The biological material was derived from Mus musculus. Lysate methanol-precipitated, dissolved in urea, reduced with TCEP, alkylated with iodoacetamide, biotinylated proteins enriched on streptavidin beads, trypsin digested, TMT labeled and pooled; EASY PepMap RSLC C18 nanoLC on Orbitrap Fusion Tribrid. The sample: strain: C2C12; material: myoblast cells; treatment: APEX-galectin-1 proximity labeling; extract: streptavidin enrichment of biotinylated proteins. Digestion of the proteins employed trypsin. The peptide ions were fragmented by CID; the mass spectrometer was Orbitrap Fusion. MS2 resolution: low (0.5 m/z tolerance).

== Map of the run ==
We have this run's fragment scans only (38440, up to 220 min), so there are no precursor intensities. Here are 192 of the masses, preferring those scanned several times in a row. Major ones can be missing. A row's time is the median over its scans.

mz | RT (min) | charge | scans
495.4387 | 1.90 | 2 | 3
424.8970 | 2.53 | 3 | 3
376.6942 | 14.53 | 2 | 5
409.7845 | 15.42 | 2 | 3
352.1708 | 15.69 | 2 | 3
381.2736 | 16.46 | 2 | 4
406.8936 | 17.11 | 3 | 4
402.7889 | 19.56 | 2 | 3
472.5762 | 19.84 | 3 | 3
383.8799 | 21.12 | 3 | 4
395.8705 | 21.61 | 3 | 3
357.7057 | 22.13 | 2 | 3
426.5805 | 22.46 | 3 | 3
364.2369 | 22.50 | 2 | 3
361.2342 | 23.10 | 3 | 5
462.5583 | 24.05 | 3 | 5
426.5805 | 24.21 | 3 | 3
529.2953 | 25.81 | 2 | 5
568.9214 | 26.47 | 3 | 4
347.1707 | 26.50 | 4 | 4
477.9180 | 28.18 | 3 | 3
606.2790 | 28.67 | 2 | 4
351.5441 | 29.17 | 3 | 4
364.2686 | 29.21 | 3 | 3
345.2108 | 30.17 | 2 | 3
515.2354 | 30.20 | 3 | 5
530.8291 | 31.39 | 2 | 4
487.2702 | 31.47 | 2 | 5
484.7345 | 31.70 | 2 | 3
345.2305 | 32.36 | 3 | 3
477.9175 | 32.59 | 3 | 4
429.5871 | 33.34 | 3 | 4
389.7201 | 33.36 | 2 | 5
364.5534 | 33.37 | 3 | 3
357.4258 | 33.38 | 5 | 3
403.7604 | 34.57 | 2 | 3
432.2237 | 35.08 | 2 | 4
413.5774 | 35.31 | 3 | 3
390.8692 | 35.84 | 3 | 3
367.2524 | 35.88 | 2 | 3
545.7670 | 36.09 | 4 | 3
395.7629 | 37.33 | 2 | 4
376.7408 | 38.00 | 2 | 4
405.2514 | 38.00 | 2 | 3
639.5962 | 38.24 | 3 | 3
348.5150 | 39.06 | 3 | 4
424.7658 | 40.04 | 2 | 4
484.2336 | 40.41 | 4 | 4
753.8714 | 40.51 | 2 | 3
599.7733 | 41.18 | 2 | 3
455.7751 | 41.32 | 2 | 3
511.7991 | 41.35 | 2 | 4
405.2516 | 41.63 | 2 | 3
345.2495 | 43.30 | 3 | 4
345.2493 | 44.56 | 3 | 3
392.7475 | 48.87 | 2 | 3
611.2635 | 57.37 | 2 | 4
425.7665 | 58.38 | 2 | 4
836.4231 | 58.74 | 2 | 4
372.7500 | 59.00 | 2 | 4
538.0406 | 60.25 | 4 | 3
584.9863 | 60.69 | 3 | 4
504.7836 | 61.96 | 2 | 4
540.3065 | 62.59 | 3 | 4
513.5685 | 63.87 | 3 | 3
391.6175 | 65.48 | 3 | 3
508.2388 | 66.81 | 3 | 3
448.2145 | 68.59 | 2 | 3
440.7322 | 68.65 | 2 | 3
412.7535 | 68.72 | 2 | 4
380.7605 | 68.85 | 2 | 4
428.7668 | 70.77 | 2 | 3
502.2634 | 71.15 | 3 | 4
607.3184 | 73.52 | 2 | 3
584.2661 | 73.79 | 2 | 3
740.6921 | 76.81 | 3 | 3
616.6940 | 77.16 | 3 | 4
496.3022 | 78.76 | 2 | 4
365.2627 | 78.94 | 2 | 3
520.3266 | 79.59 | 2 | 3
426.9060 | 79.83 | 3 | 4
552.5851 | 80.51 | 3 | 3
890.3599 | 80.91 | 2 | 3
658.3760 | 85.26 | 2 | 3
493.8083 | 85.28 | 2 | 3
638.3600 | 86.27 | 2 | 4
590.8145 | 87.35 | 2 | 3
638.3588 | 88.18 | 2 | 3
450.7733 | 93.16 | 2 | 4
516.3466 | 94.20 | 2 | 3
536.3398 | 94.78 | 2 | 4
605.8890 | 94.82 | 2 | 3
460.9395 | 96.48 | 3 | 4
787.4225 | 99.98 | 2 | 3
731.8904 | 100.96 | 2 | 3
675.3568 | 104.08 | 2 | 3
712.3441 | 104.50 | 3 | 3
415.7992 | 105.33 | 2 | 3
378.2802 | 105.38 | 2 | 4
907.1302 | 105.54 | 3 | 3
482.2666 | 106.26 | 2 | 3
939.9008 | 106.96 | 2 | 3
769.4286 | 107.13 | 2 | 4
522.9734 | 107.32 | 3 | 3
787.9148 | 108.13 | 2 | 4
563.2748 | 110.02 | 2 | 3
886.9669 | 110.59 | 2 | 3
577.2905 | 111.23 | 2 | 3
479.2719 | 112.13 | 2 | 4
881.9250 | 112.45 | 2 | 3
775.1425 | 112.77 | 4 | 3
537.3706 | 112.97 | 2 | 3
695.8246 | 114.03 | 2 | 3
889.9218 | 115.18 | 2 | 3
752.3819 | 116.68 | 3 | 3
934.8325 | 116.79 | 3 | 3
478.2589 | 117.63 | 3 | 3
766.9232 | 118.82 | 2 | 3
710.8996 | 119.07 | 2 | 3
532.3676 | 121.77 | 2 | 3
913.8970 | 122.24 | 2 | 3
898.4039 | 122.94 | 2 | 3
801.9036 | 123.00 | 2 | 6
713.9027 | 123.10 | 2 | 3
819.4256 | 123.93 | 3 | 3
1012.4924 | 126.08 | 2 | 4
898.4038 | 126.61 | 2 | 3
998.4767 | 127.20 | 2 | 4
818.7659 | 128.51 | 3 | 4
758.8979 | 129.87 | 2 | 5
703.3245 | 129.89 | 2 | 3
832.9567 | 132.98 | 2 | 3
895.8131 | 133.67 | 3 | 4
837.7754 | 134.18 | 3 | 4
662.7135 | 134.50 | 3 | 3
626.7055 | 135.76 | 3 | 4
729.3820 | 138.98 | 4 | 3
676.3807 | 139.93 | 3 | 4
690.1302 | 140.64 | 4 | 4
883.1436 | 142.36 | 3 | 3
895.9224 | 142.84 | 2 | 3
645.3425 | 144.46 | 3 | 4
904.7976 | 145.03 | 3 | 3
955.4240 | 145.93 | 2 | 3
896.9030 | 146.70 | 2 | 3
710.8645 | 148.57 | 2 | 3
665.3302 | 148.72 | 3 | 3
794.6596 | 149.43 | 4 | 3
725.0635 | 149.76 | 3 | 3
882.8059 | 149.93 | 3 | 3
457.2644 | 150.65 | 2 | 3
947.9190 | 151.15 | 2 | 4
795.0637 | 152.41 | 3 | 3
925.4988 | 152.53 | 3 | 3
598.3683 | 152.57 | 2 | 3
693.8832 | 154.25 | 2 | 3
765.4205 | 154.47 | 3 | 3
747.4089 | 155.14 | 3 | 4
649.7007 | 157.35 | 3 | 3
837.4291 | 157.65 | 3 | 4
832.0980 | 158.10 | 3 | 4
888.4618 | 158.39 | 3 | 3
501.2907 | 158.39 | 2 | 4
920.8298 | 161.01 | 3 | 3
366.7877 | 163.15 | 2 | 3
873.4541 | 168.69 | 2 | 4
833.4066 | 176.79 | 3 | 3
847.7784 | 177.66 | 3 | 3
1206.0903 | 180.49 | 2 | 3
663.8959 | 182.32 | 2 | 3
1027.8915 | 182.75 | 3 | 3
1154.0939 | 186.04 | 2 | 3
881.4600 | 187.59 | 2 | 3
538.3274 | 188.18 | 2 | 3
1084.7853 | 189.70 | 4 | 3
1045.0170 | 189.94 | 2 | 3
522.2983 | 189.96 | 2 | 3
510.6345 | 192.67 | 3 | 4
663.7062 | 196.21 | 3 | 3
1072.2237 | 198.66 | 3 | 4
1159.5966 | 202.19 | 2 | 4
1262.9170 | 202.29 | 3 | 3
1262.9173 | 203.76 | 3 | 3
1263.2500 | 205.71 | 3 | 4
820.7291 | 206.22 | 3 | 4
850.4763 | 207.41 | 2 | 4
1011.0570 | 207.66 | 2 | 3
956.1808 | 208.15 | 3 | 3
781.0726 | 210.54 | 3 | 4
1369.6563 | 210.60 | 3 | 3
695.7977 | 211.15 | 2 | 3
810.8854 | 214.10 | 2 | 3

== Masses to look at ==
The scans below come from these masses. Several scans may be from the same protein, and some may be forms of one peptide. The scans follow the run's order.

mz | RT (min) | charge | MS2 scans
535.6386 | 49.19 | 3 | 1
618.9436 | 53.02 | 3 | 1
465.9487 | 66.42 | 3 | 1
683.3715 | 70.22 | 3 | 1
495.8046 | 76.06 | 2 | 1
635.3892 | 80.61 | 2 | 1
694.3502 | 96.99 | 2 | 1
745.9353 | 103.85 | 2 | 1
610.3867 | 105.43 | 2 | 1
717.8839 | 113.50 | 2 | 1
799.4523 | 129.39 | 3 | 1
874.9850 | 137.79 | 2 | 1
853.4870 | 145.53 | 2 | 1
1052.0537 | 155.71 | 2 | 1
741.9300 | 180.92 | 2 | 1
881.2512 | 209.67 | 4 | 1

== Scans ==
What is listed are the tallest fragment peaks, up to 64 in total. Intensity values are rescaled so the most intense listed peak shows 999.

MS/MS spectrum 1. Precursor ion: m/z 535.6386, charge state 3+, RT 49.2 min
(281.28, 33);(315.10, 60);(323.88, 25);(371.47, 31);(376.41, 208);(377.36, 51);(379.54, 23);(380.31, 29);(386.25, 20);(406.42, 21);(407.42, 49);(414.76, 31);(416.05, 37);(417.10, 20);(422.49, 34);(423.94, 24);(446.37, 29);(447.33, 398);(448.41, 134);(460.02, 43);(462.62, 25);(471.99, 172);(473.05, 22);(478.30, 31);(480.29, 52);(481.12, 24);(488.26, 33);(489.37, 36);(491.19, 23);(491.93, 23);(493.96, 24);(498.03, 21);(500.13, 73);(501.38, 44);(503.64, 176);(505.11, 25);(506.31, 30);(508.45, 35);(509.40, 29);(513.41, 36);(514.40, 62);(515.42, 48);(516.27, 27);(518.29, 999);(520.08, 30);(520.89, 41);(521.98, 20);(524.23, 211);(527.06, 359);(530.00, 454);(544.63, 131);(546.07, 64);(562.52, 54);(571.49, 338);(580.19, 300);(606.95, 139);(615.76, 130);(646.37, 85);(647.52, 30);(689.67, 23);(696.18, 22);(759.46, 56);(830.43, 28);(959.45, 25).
Ranking: {"NTK[TMT6plex]GEAEQAAK[TMT6plex]": "99%"}
Protein: Interleukin-1 receptor accessory protein (Il1rap, Q61730)
Annotation:
ion	m/z
y1	376.41
y1 13C	377.36
y2	447.33
y2 13C	448.41
y3	518.29
p-H2O³⁺	530.00
b8²⁺	544.63
b9²⁺	580.19
b10²⁺	615.76
y4	646.37
y4 13C	647.52
b5	759.46
b6	830.43
b7	959.45

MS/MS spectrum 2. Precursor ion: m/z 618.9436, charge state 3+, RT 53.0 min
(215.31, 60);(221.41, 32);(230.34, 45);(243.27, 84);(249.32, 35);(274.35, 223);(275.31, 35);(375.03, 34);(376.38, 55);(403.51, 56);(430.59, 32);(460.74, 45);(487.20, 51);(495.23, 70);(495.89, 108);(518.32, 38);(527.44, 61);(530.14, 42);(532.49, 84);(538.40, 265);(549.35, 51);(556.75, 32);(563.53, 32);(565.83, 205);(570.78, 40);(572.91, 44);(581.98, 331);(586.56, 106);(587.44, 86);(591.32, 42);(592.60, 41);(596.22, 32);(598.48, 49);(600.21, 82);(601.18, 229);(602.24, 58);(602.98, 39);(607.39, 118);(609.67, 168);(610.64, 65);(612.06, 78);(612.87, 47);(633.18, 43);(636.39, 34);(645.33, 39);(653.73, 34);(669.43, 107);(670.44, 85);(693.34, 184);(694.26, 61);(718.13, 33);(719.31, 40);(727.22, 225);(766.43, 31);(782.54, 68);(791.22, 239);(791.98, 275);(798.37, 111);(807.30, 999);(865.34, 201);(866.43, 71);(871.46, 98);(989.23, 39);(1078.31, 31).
Ranking: {"IEC[Carbamidomethyl]DDK[TMT6plex]GDGSC[Carbamidomethyl]DVR": "99%"}
Protein: Filamin-A (Flna, Q8BTM8) (or a close relative)
Annotation:
ion	m/z
b2	243.27
y2	274.35
b6²⁺	495.89
b4	518.32
y12³⁺	538.40
y4	549.35
b8²⁺	581.98
y9²⁺	612.06
b5	633.18
y5	636.39
y10²⁺	669.43
y6	693.34
y6 13C	694.26
y11²⁺	727.22
b12²⁺ or y7-NH3	791.22
y12²⁺	807.30
y8	865.34
y8 13C	866.43
y13²⁺	871.46

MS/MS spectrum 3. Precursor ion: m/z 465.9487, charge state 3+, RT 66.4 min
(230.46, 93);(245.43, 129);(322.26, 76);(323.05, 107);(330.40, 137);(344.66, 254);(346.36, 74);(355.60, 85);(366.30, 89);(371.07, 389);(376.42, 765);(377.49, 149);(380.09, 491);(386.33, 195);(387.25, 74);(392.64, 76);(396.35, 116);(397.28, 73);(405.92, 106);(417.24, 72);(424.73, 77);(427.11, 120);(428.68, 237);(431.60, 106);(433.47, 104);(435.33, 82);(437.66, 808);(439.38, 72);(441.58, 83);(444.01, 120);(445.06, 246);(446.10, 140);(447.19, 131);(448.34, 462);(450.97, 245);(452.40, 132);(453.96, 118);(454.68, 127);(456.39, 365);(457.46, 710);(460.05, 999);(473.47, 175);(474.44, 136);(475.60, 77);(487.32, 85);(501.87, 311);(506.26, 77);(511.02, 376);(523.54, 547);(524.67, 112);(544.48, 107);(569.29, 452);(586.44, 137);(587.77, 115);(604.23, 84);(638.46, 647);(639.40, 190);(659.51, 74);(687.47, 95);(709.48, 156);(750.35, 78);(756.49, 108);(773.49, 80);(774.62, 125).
Ranking: {"VK[TMT6plex]ETADFK[TMT6plex]": "75%", "none of these": "25%"}
Protein: Filamin-A (Flna, Q8BTM8), if the peptide is right
Annotation:
ion	m/z
y4-H2O²⁺	346.36
y4²⁺	355.60
y1	376.42
y1 13C	377.49
b5²⁺	380.09
y5²⁺	405.92
b6²⁺	437.66
b2-H2O	439.38
b2	457.46
p-H2O³⁺	460.05
b7-H2O²⁺	501.87
b7²⁺	511.02
y2	523.54
y2 13C	524.67
b3	586.44
y3	638.46
y3 13C	639.40
b4	687.47
y4	709.48

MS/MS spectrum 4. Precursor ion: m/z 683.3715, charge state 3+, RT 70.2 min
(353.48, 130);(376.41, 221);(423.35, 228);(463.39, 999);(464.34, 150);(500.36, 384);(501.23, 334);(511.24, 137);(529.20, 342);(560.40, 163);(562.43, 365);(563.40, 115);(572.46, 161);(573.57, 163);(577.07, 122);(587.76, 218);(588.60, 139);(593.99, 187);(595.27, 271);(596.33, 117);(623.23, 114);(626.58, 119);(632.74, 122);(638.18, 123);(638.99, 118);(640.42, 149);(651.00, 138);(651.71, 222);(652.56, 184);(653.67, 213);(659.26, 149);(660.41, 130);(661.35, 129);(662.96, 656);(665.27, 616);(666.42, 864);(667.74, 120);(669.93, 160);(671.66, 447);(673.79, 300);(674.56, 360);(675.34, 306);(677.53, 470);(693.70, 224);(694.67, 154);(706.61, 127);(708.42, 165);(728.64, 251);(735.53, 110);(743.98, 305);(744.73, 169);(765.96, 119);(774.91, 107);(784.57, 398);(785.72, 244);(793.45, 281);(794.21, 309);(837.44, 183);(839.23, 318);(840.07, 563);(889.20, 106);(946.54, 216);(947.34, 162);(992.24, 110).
Ranking: {"VATVPQHATSGPGPADVSK[TMT6plex]": "99%"}
Protein: Filamin-A (Flna, Q8BTM8)
Annotation:
ion	m/z
y1	376.41
y2	463.39
y2 13C	464.34
y8²⁺	500.36
y9²⁺	529.20
y3	562.43
y3 13C	563.40
y10²⁺	572.46
y11²⁺	623.23
b14²⁺	651.00
y4	677.53
b16²⁺	743.98
b17²⁺	793.45
y16²⁺	889.20

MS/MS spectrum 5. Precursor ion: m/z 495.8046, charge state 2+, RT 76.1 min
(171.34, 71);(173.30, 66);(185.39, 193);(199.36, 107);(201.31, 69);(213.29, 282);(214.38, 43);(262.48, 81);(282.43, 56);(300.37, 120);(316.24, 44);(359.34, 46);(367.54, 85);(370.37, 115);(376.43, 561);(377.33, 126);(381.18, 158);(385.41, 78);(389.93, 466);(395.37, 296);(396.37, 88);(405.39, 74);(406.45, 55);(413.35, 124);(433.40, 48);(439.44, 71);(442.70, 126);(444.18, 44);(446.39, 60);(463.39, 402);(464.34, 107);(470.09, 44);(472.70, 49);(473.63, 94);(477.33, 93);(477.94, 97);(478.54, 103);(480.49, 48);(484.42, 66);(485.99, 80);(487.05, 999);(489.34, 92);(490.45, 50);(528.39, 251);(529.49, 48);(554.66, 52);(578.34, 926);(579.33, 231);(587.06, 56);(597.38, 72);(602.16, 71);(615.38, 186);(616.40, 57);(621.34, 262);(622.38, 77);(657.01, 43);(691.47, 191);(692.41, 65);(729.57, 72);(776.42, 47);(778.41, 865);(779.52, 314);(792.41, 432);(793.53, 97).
Ranking: {"LVSIDSK[TMT6plex]": "99%"}
Protein: Filamin-A (Flna, Q8BTM8) (or a close relative)
Annotation:
ion	m/z
b2	213.29
b3	300.37
y1-NH3	359.34
y1	376.43
y1 13C	377.33
y5²⁺	389.93
b4-H2O	395.37
b4-H2O 13C	396.37
b4	413.35
y6²⁺	439.44
y2-NH3	446.39
y2	463.39
y2 13C	464.34
p-H2O²⁺	487.05
b5	528.39
b5 13C	529.49
y3	578.34
y3 13C	579.33
b6-H2O	597.38
b6	615.38
b6 13C	616.40
y4	691.47
y4 13C	692.41
y5	778.41
y5 13C	779.52

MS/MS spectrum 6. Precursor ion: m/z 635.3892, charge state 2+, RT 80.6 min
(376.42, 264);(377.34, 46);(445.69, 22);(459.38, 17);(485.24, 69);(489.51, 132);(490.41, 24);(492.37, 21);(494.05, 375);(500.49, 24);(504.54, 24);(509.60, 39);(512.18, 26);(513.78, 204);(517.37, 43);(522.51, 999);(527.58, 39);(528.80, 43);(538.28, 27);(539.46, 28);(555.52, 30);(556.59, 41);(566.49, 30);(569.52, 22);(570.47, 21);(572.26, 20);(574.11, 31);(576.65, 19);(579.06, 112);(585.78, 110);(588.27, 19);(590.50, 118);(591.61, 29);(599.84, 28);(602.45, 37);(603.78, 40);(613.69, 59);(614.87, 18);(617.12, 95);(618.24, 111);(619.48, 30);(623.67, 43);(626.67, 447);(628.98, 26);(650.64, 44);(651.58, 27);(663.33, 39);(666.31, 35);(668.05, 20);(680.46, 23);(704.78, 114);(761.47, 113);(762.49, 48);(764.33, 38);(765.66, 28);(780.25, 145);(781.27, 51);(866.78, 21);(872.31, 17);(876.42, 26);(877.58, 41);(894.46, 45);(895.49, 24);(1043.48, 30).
Ranking: {"ILGPQGNTIK[TMT6plex]": "99%"}
Protein: KH domain-containing, RNA-binding, signal transduction-associated protein 1 (Khdrbs1, Q60749)
Annotation:
ion	m/z
y1	376.42
y1 13C	377.34
y2	489.51
y2 13C	490.41
b5-NH3	492.37
y7²⁺	494.05
y8²⁺	522.51
b6	566.49
y9²⁺	579.06
y3	590.50
y3 13C	591.61
p-H2O²⁺	626.67
b7-NH3	663.33
b7	680.46
y4	704.78
y5	761.47
y5 13C	762.49
b9-NH3	877.58
b9	894.46
b9 13C	895.49

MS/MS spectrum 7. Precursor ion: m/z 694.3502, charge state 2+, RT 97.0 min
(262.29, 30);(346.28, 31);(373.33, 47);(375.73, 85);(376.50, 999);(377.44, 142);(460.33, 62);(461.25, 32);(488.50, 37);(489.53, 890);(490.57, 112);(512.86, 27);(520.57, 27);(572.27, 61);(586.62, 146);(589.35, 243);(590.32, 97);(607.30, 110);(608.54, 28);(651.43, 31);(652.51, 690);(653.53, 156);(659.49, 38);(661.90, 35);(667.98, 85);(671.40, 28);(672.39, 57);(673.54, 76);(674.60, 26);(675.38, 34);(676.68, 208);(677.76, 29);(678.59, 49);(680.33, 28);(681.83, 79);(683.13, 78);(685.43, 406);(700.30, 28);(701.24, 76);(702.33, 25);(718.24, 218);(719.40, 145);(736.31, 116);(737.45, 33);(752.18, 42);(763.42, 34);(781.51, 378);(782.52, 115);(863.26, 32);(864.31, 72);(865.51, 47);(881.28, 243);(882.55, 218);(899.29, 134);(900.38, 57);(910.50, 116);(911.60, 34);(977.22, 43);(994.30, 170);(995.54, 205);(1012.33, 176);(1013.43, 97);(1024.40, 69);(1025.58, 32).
Ranking: {"ESFNEEYLK[TMT6plex]": "99%"}
Protein: Acid sphingomyelinase-like phosphodiesterase 3b (Smpdl3b, P58242)
Annotation:
ion	m/z
b3-H2O	346.28
y1	376.50
y1 13C	377.44
y2	489.53
y2 13C	490.57
y6²⁺	512.86
y7²⁺	586.62
b5-H2O	589.35
b5-H2O 13C	590.32
b5	607.30
y3	652.51
y3 13C	653.53
p-H2O²⁺	685.43
b6-H2O	718.24
b6	736.31
b6 13C	737.45
y4-H2O	763.42
y4	781.51
y4 13C	782.52
b7-H2O	881.28
b7	899.29
b7 13C	900.38
y5	910.50
y5 13C	911.60
b8	1012.33
b8 13C	1013.43

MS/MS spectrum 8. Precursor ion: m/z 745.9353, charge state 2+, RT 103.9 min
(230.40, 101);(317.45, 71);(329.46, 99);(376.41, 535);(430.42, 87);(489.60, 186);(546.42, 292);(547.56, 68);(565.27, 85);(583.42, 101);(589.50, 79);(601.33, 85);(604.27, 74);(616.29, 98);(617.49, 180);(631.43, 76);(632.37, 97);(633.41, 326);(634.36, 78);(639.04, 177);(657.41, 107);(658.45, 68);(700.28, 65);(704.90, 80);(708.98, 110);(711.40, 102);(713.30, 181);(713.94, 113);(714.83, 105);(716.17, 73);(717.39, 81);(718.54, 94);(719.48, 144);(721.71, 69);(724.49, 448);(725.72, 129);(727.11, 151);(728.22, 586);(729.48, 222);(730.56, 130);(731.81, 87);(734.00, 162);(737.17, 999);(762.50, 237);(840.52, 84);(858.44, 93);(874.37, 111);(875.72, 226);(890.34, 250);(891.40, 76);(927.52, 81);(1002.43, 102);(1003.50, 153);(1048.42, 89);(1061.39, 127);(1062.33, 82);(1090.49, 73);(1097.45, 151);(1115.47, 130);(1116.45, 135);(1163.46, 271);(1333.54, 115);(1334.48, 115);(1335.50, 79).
Ranking: {"LTVSSLQESGLK[TMT6plex]": "99%"}
Protein: Filamin-A (Flna, Q8BTM8)
Annotation:
ion	m/z
y1	376.41
y2	489.60
y3	546.42
y3 13C	547.56
b6-H2O	583.42
y9²⁺	589.50
b6	601.33
y4	633.41
y4 13C	634.36
y10²⁺	639.04
b7-H2O	711.40
b7	729.48
b7 13C	730.56
p-H2O²⁺	737.17
y5	762.50
b8-H2O	840.52
b8	858.44
y6	890.34
y6 13C	891.40
b9-H2O	927.52
b10	1002.43
y7	1003.50
y8	1090.49
b11	1115.47

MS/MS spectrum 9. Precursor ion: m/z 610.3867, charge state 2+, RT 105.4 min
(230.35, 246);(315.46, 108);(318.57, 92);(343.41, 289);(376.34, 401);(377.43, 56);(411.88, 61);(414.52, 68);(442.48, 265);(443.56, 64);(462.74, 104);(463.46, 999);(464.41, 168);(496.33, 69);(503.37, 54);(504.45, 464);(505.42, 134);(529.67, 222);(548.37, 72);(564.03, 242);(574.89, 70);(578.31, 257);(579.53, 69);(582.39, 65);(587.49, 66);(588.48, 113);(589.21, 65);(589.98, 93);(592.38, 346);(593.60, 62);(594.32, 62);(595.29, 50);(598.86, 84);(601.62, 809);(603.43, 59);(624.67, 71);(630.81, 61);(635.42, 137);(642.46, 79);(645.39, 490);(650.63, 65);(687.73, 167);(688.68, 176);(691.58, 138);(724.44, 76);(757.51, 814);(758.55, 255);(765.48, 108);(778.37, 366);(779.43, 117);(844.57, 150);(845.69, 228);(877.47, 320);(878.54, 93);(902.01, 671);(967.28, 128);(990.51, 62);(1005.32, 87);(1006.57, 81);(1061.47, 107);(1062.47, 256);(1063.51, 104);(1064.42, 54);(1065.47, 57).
Relative to scan 5, the neutral mass is about 229.16 Da heavier. Shared peaks include scan 5's y1, y2, y3, y4 and y5. Shifted by that mass: scan 5's b2 to 442.48, b4 to 642.46, b5 to 757.51, b6 to 844.57.
Ranking: {"[TMT6plex]-LVSIDSK[TMT6plex]": "98%"}
Protein: Filamin-A (Flna, Q8BTM8) (or a close relative)
Annotation:
ion	m/z
a1	315.46
b1	343.41
y1	376.34
y1 13C	377.43
a2	414.52
b2	442.48
b2 13C	443.56
y2	463.46
y2 13C	464.41
y3	578.31
p-H2O²⁺	601.62
b4-H2O	624.67
b4	642.46
y4	691.58
b5	757.51
b5 13C	758.55
y5	778.37
y5 13C	779.43
b6	844.57
y6	877.47
y6 13C	878.54

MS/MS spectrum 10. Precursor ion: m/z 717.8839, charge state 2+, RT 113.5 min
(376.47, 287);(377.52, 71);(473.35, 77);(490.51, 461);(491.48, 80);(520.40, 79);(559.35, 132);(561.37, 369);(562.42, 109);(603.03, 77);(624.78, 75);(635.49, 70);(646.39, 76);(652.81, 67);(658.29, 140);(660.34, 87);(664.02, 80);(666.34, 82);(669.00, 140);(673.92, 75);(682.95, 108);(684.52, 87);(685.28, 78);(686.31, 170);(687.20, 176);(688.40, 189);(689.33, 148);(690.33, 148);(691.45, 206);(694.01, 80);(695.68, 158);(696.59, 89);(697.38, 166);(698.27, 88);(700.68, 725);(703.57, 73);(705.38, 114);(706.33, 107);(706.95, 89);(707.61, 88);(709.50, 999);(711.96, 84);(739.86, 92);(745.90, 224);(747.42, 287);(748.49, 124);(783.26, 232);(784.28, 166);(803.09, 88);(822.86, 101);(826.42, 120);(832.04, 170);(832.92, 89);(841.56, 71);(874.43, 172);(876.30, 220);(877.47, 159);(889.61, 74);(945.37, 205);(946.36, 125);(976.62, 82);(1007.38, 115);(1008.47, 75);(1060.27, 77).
Ranking: {"VSQLMEWANK[TMT6plex]": "99%"}
Protein: Dolichyl-diphosphooligosaccharide--protein glycosyltransferase subunit MAGT1 (Magt1, Q9CQY5)
Annotation:
ion	m/z
y2-NH3	473.35
y2	490.51
y2 13C	491.48
b5	559.35
y3	561.37
y3 13C	562.42
y8²⁺	624.78
b6	688.40
y4	747.42
y4 13C	748.49
b7	874.43
b8	945.37
b8 13C	946.36

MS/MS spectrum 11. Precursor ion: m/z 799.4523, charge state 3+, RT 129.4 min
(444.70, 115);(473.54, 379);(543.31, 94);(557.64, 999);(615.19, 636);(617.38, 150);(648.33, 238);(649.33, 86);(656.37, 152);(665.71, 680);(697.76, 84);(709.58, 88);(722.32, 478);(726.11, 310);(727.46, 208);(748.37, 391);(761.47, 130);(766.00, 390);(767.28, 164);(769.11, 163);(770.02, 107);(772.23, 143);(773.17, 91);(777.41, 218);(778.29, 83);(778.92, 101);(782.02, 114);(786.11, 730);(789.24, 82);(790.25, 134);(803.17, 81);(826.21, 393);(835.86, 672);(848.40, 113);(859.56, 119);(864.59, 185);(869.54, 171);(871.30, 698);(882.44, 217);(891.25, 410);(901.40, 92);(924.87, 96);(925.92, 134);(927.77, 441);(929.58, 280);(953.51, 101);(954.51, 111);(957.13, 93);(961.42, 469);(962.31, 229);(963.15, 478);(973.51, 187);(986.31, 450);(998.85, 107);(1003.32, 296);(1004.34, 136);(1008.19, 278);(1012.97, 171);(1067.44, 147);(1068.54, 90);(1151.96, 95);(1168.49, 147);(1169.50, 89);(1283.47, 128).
Ranking: {"DAGEGLLAVQITDPEGK[TMT6plex]PK[TMT6plex]": "99%"}
Protein: Filamin-A (Flna, Q8BTM8)
Annotation:
ion	m/z
y2	473.54
b6	543.31
y11³⁺ or y6²⁺	557.64
y7²⁺	615.19
b7	656.37
y8²⁺	665.71
y9²⁺	722.32
b8	727.46
y18³⁺	761.47
y10²⁺	786.11
y11²⁺	835.86
y12²⁺	871.30
y13²⁺	927.77
b10	954.51
y15²⁺	1012.97

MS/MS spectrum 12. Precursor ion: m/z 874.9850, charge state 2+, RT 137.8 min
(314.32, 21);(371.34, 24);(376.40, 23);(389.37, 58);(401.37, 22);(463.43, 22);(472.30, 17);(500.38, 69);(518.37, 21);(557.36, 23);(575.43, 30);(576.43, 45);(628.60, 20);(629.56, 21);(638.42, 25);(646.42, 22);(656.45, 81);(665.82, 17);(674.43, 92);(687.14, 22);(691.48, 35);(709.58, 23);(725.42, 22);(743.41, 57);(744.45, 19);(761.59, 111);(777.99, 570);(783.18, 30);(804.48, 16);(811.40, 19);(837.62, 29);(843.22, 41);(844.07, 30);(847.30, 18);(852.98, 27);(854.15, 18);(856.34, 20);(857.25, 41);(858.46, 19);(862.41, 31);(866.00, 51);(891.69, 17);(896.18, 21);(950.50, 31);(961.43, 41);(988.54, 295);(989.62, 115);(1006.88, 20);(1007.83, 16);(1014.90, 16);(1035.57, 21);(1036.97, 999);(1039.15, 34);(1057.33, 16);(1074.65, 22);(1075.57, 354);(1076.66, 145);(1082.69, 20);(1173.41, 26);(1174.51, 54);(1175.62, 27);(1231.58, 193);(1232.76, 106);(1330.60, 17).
Ranking: {"SPFSVGVSPSLDLSK[TMT6plex]": "99%"}
Protein: Filamin-A (Flna, Q8BTM8)
Annotation:
ion	m/z
b3-H2O	314.32
y1	376.40
b4-H2O	401.37
y2	463.43
b5-H2O	500.38
b5	518.37
b6-H2O	557.36
b6	575.43
y3	576.43
a7	646.42
b7-H2O	656.45
b7	674.43
y4	691.48
y12²⁺	709.58
b8-H2O	743.41
b8-H2O 13C	744.45
b8	761.59
y13²⁺	783.18
y5	804.48
p-H2O²⁺	866.00
y7	988.54
y7 13C	989.62
y8	1075.57
y8 13C	1076.66
b12	1173.41
y10	1231.58
y10 13C	1232.76

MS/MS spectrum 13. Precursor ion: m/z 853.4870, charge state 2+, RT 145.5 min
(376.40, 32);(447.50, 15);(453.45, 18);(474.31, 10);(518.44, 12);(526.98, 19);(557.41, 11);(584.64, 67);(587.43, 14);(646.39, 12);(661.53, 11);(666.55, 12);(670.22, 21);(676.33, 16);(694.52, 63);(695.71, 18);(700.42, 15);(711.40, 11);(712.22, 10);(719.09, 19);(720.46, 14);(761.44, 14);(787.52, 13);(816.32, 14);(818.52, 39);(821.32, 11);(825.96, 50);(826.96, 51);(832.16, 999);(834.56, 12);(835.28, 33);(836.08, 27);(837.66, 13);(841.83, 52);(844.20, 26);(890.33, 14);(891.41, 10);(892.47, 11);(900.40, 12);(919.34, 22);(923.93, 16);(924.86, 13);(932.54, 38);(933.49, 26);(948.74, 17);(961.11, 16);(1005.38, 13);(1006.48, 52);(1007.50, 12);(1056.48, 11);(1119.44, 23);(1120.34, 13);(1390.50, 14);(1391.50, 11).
Ranking: {"LGVLGFLSTGDQAAK[TMT6plex]": "90%"}
Protein: Neuroligin 4-like (Nlgn4l, B0F2B4) (or a close relative)
Annotation:
ion	m/z
y1	376.40
y6	818.52
y7	919.34
y8	1006.48
y8 13C	1007.50
y9	1119.44
y9 13C	1120.34

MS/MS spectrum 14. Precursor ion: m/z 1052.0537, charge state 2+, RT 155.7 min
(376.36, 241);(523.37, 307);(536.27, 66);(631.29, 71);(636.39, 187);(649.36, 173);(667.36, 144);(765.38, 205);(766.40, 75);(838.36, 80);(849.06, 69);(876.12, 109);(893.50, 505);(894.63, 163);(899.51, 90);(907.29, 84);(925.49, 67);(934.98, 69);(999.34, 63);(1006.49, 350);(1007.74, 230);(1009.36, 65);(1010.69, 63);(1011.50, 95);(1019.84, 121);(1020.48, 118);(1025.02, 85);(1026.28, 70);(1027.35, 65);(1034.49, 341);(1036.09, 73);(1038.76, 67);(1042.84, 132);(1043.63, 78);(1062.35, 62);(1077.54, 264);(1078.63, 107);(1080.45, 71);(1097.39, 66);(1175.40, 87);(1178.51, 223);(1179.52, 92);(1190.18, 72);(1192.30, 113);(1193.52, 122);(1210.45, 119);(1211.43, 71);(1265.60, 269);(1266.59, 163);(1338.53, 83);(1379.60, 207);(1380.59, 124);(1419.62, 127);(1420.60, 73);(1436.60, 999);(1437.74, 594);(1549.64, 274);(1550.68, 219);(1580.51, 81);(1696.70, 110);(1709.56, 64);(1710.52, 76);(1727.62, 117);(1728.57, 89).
Ranking: {"MSSTFIGNSTAIQELFK[TMT6plex]": "99%"}
Protein: Tubulin beta-3 chain (Tubb3, Q9ERD7)
Annotation:
ion	m/z
y1	376.36
y2	523.37
b5-H2O	536.27
y3	636.39
b6-H2O	649.36
b6	667.36
y4	765.38
y4 13C	766.40
b8	838.36
y13²⁺	849.06
y5	893.50
y5 13C	894.63
y14²⁺	899.51
b9-H2O	907.29
b9	925.49
y6	1006.49
b10-NH3	1009.36
b10	1026.28
p-H2O²⁺	1042.84
y7	1077.54
y7 13C	1078.63
b11-NH3	1080.45
b11	1097.39
y8	1178.51
y8 13C	1179.52
b12-NH3	1193.52
b12	1210.45
b12 13C	1211.43
y9	1265.60
y9 13C	1266.59
b13	1338.53
y10	1379.60
y10 13C	1380.59
y11-NH3	1419.62
y11-NH3 13C	1420.60
y11	1436.60
y11 13C	1437.74
y12	1549.64
y12 13C	1550.68
b15	1580.51
y13	1696.70
b16-H2O	1709.56
b16-NH3	1710.52
b16	1727.62
b16 13C	1728.57

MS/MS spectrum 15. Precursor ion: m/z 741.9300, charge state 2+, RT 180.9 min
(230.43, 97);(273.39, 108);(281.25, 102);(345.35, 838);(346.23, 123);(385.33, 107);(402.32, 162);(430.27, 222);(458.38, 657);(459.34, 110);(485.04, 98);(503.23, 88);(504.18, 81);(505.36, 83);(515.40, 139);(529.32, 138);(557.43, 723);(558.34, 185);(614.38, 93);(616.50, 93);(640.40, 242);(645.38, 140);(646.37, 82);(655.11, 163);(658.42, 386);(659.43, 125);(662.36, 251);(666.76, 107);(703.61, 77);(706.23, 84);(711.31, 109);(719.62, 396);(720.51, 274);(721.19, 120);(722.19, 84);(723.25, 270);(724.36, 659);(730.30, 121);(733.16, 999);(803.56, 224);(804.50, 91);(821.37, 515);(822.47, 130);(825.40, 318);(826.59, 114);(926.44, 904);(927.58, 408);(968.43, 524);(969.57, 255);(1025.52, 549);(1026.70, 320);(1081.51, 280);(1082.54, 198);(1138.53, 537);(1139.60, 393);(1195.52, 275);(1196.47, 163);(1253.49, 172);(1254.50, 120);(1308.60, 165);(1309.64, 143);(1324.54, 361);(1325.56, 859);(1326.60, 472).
Ranking: {"[TMT6plex]-DLVTYFLNLR": "99%"}
Protein: Acid sphingomyelinase-like phosphodiesterase 3b (Smpdl3b, P58242)
Annotation:
ion	m/z
y3	402.32
a2	430.27
b2	458.38
b2 13C	459.34
y4	515.40
a3	529.32
b3	557.43
b3 13C	558.34
b4-H2O	640.40
b4	658.42
b4 13C	659.43
y5	662.36
p-H2O²⁺	733.16
b5	821.37
b5 13C	822.47
y6	825.40
y6 13C	826.59
y7	926.44
y7 13C	927.58
b6	968.43
b6 13C	969.57
y8	1025.52
y8 13C	1026.70
b7	1081.51
b7 13C	1082.54
y9	1138.53
y9 13C	1139.60
b8	1195.52
b8 13C	1196.47
b9	1308.60
b9 13C	1309.64

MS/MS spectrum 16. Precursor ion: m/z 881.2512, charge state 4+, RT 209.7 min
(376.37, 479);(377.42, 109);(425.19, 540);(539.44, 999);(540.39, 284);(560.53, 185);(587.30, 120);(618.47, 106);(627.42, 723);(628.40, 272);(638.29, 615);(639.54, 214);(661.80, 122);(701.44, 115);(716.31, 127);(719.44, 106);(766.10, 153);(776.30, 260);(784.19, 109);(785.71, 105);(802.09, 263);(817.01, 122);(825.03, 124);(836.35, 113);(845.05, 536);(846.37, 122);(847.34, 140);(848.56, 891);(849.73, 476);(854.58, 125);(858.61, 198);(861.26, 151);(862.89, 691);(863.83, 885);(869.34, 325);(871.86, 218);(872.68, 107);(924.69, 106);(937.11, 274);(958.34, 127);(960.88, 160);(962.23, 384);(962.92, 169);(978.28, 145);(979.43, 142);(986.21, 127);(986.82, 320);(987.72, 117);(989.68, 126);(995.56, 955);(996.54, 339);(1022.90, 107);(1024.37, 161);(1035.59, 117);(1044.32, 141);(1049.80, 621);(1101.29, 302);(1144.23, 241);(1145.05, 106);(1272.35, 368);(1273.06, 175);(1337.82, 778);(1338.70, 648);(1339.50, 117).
Ranking: {"[TMT6plex]-GLGGIPPPGQSGLAVASALVDISQQMPIVYK[TMT6plex]": "90%"}
Protein: Attractin (Atrn, Q9WU60)
Annotation:
ion	m/z
y1	376.37
y1 13C	377.42
y2	539.44
y2 13C	540.39
y8²⁺	618.47
b5	627.42
b5 13C	628.40
y3	638.29
b15²⁺	766.10
b17²⁺	845.05
y5	848.56
y5 13C	849.73
b19²⁺	937.11
b20²⁺	986.82
b21²⁺	1044.32
b23²⁺	1144.23
b25²⁺	1272.35
b26²⁺	1337.82

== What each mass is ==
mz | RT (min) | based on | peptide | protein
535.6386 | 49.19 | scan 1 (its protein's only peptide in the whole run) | NTK[TMT6plex]GEAEQAAK[TMT6plex] | Il1rap (rests on one peptide)
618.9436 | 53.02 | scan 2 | IEC[Carbamidomethyl]DDK[TMT6plex]GDGSC[Carbamidomethyl]DVR | Flna (or a close relative)
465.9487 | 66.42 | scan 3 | VK[TMT6plex]ETADFK[TMT6plex] (uncertain) | Flna, if the peptide is right
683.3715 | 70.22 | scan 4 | VATVPQHATSGPGPADVSK[TMT6plex] | Flna
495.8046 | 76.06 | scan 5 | LVSIDSK[TMT6plex] | Flna (or a close relative)
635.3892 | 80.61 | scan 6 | ILGPQGNTIK[TMT6plex] | Khdrbs1
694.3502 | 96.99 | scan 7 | ESFNEEYLK[TMT6plex] | Smpdl3b
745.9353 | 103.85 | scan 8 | LTVSSLQESGLK[TMT6plex] | Flna
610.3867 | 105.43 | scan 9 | [TMT6plex]-LVSIDSK[TMT6plex] | Flna (or a close relative)
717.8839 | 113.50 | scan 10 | VSQLMEWANK[TMT6plex] | Magt1
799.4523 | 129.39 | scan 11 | DAGEGLLAVQITDPEGK[TMT6plex]PK[TMT6plex] | Flna
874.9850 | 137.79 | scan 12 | SPFSVGVSPSLDLSK[TMT6plex] | Flna
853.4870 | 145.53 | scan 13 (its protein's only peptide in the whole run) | LGVLGFLSTGDQAAK[TMT6plex] | Nlgn4l (or a close relative) (rests on one peptide)
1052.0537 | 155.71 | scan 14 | MSSTFIGNSTAIQELFK[TMT6plex] | Tubb3
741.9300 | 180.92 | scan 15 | [TMT6plex]-DLVTYFLNLR | Smpdl3b
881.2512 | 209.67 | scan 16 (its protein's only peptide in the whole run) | [TMT6plex]-GLGGIPPPGQSGLAVASALVDISQQMPIVYK[TMT6plex] | Atrn (rests on one peptide)

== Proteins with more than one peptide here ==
- Scans 2, 4, 5, 8, 9, 11 and 12: 6 peptides of Filamin-A (Flna, Q8BTM8). These scans cover residues 121-127, 621-634, 959-973, 1574-1592, 2335-2346 and 2541-2559 of its 2647 residues. 2 of the peptides could also come from a close relative. Scan 3 may belong here too.
- Scans 7 and 15: 2 peptides of Acid sphingomyelinase-like phosphodiesterase 3b (Smpdl3b, P58242). These scans cover residues 253-261 and 336-345 of its 456 residues.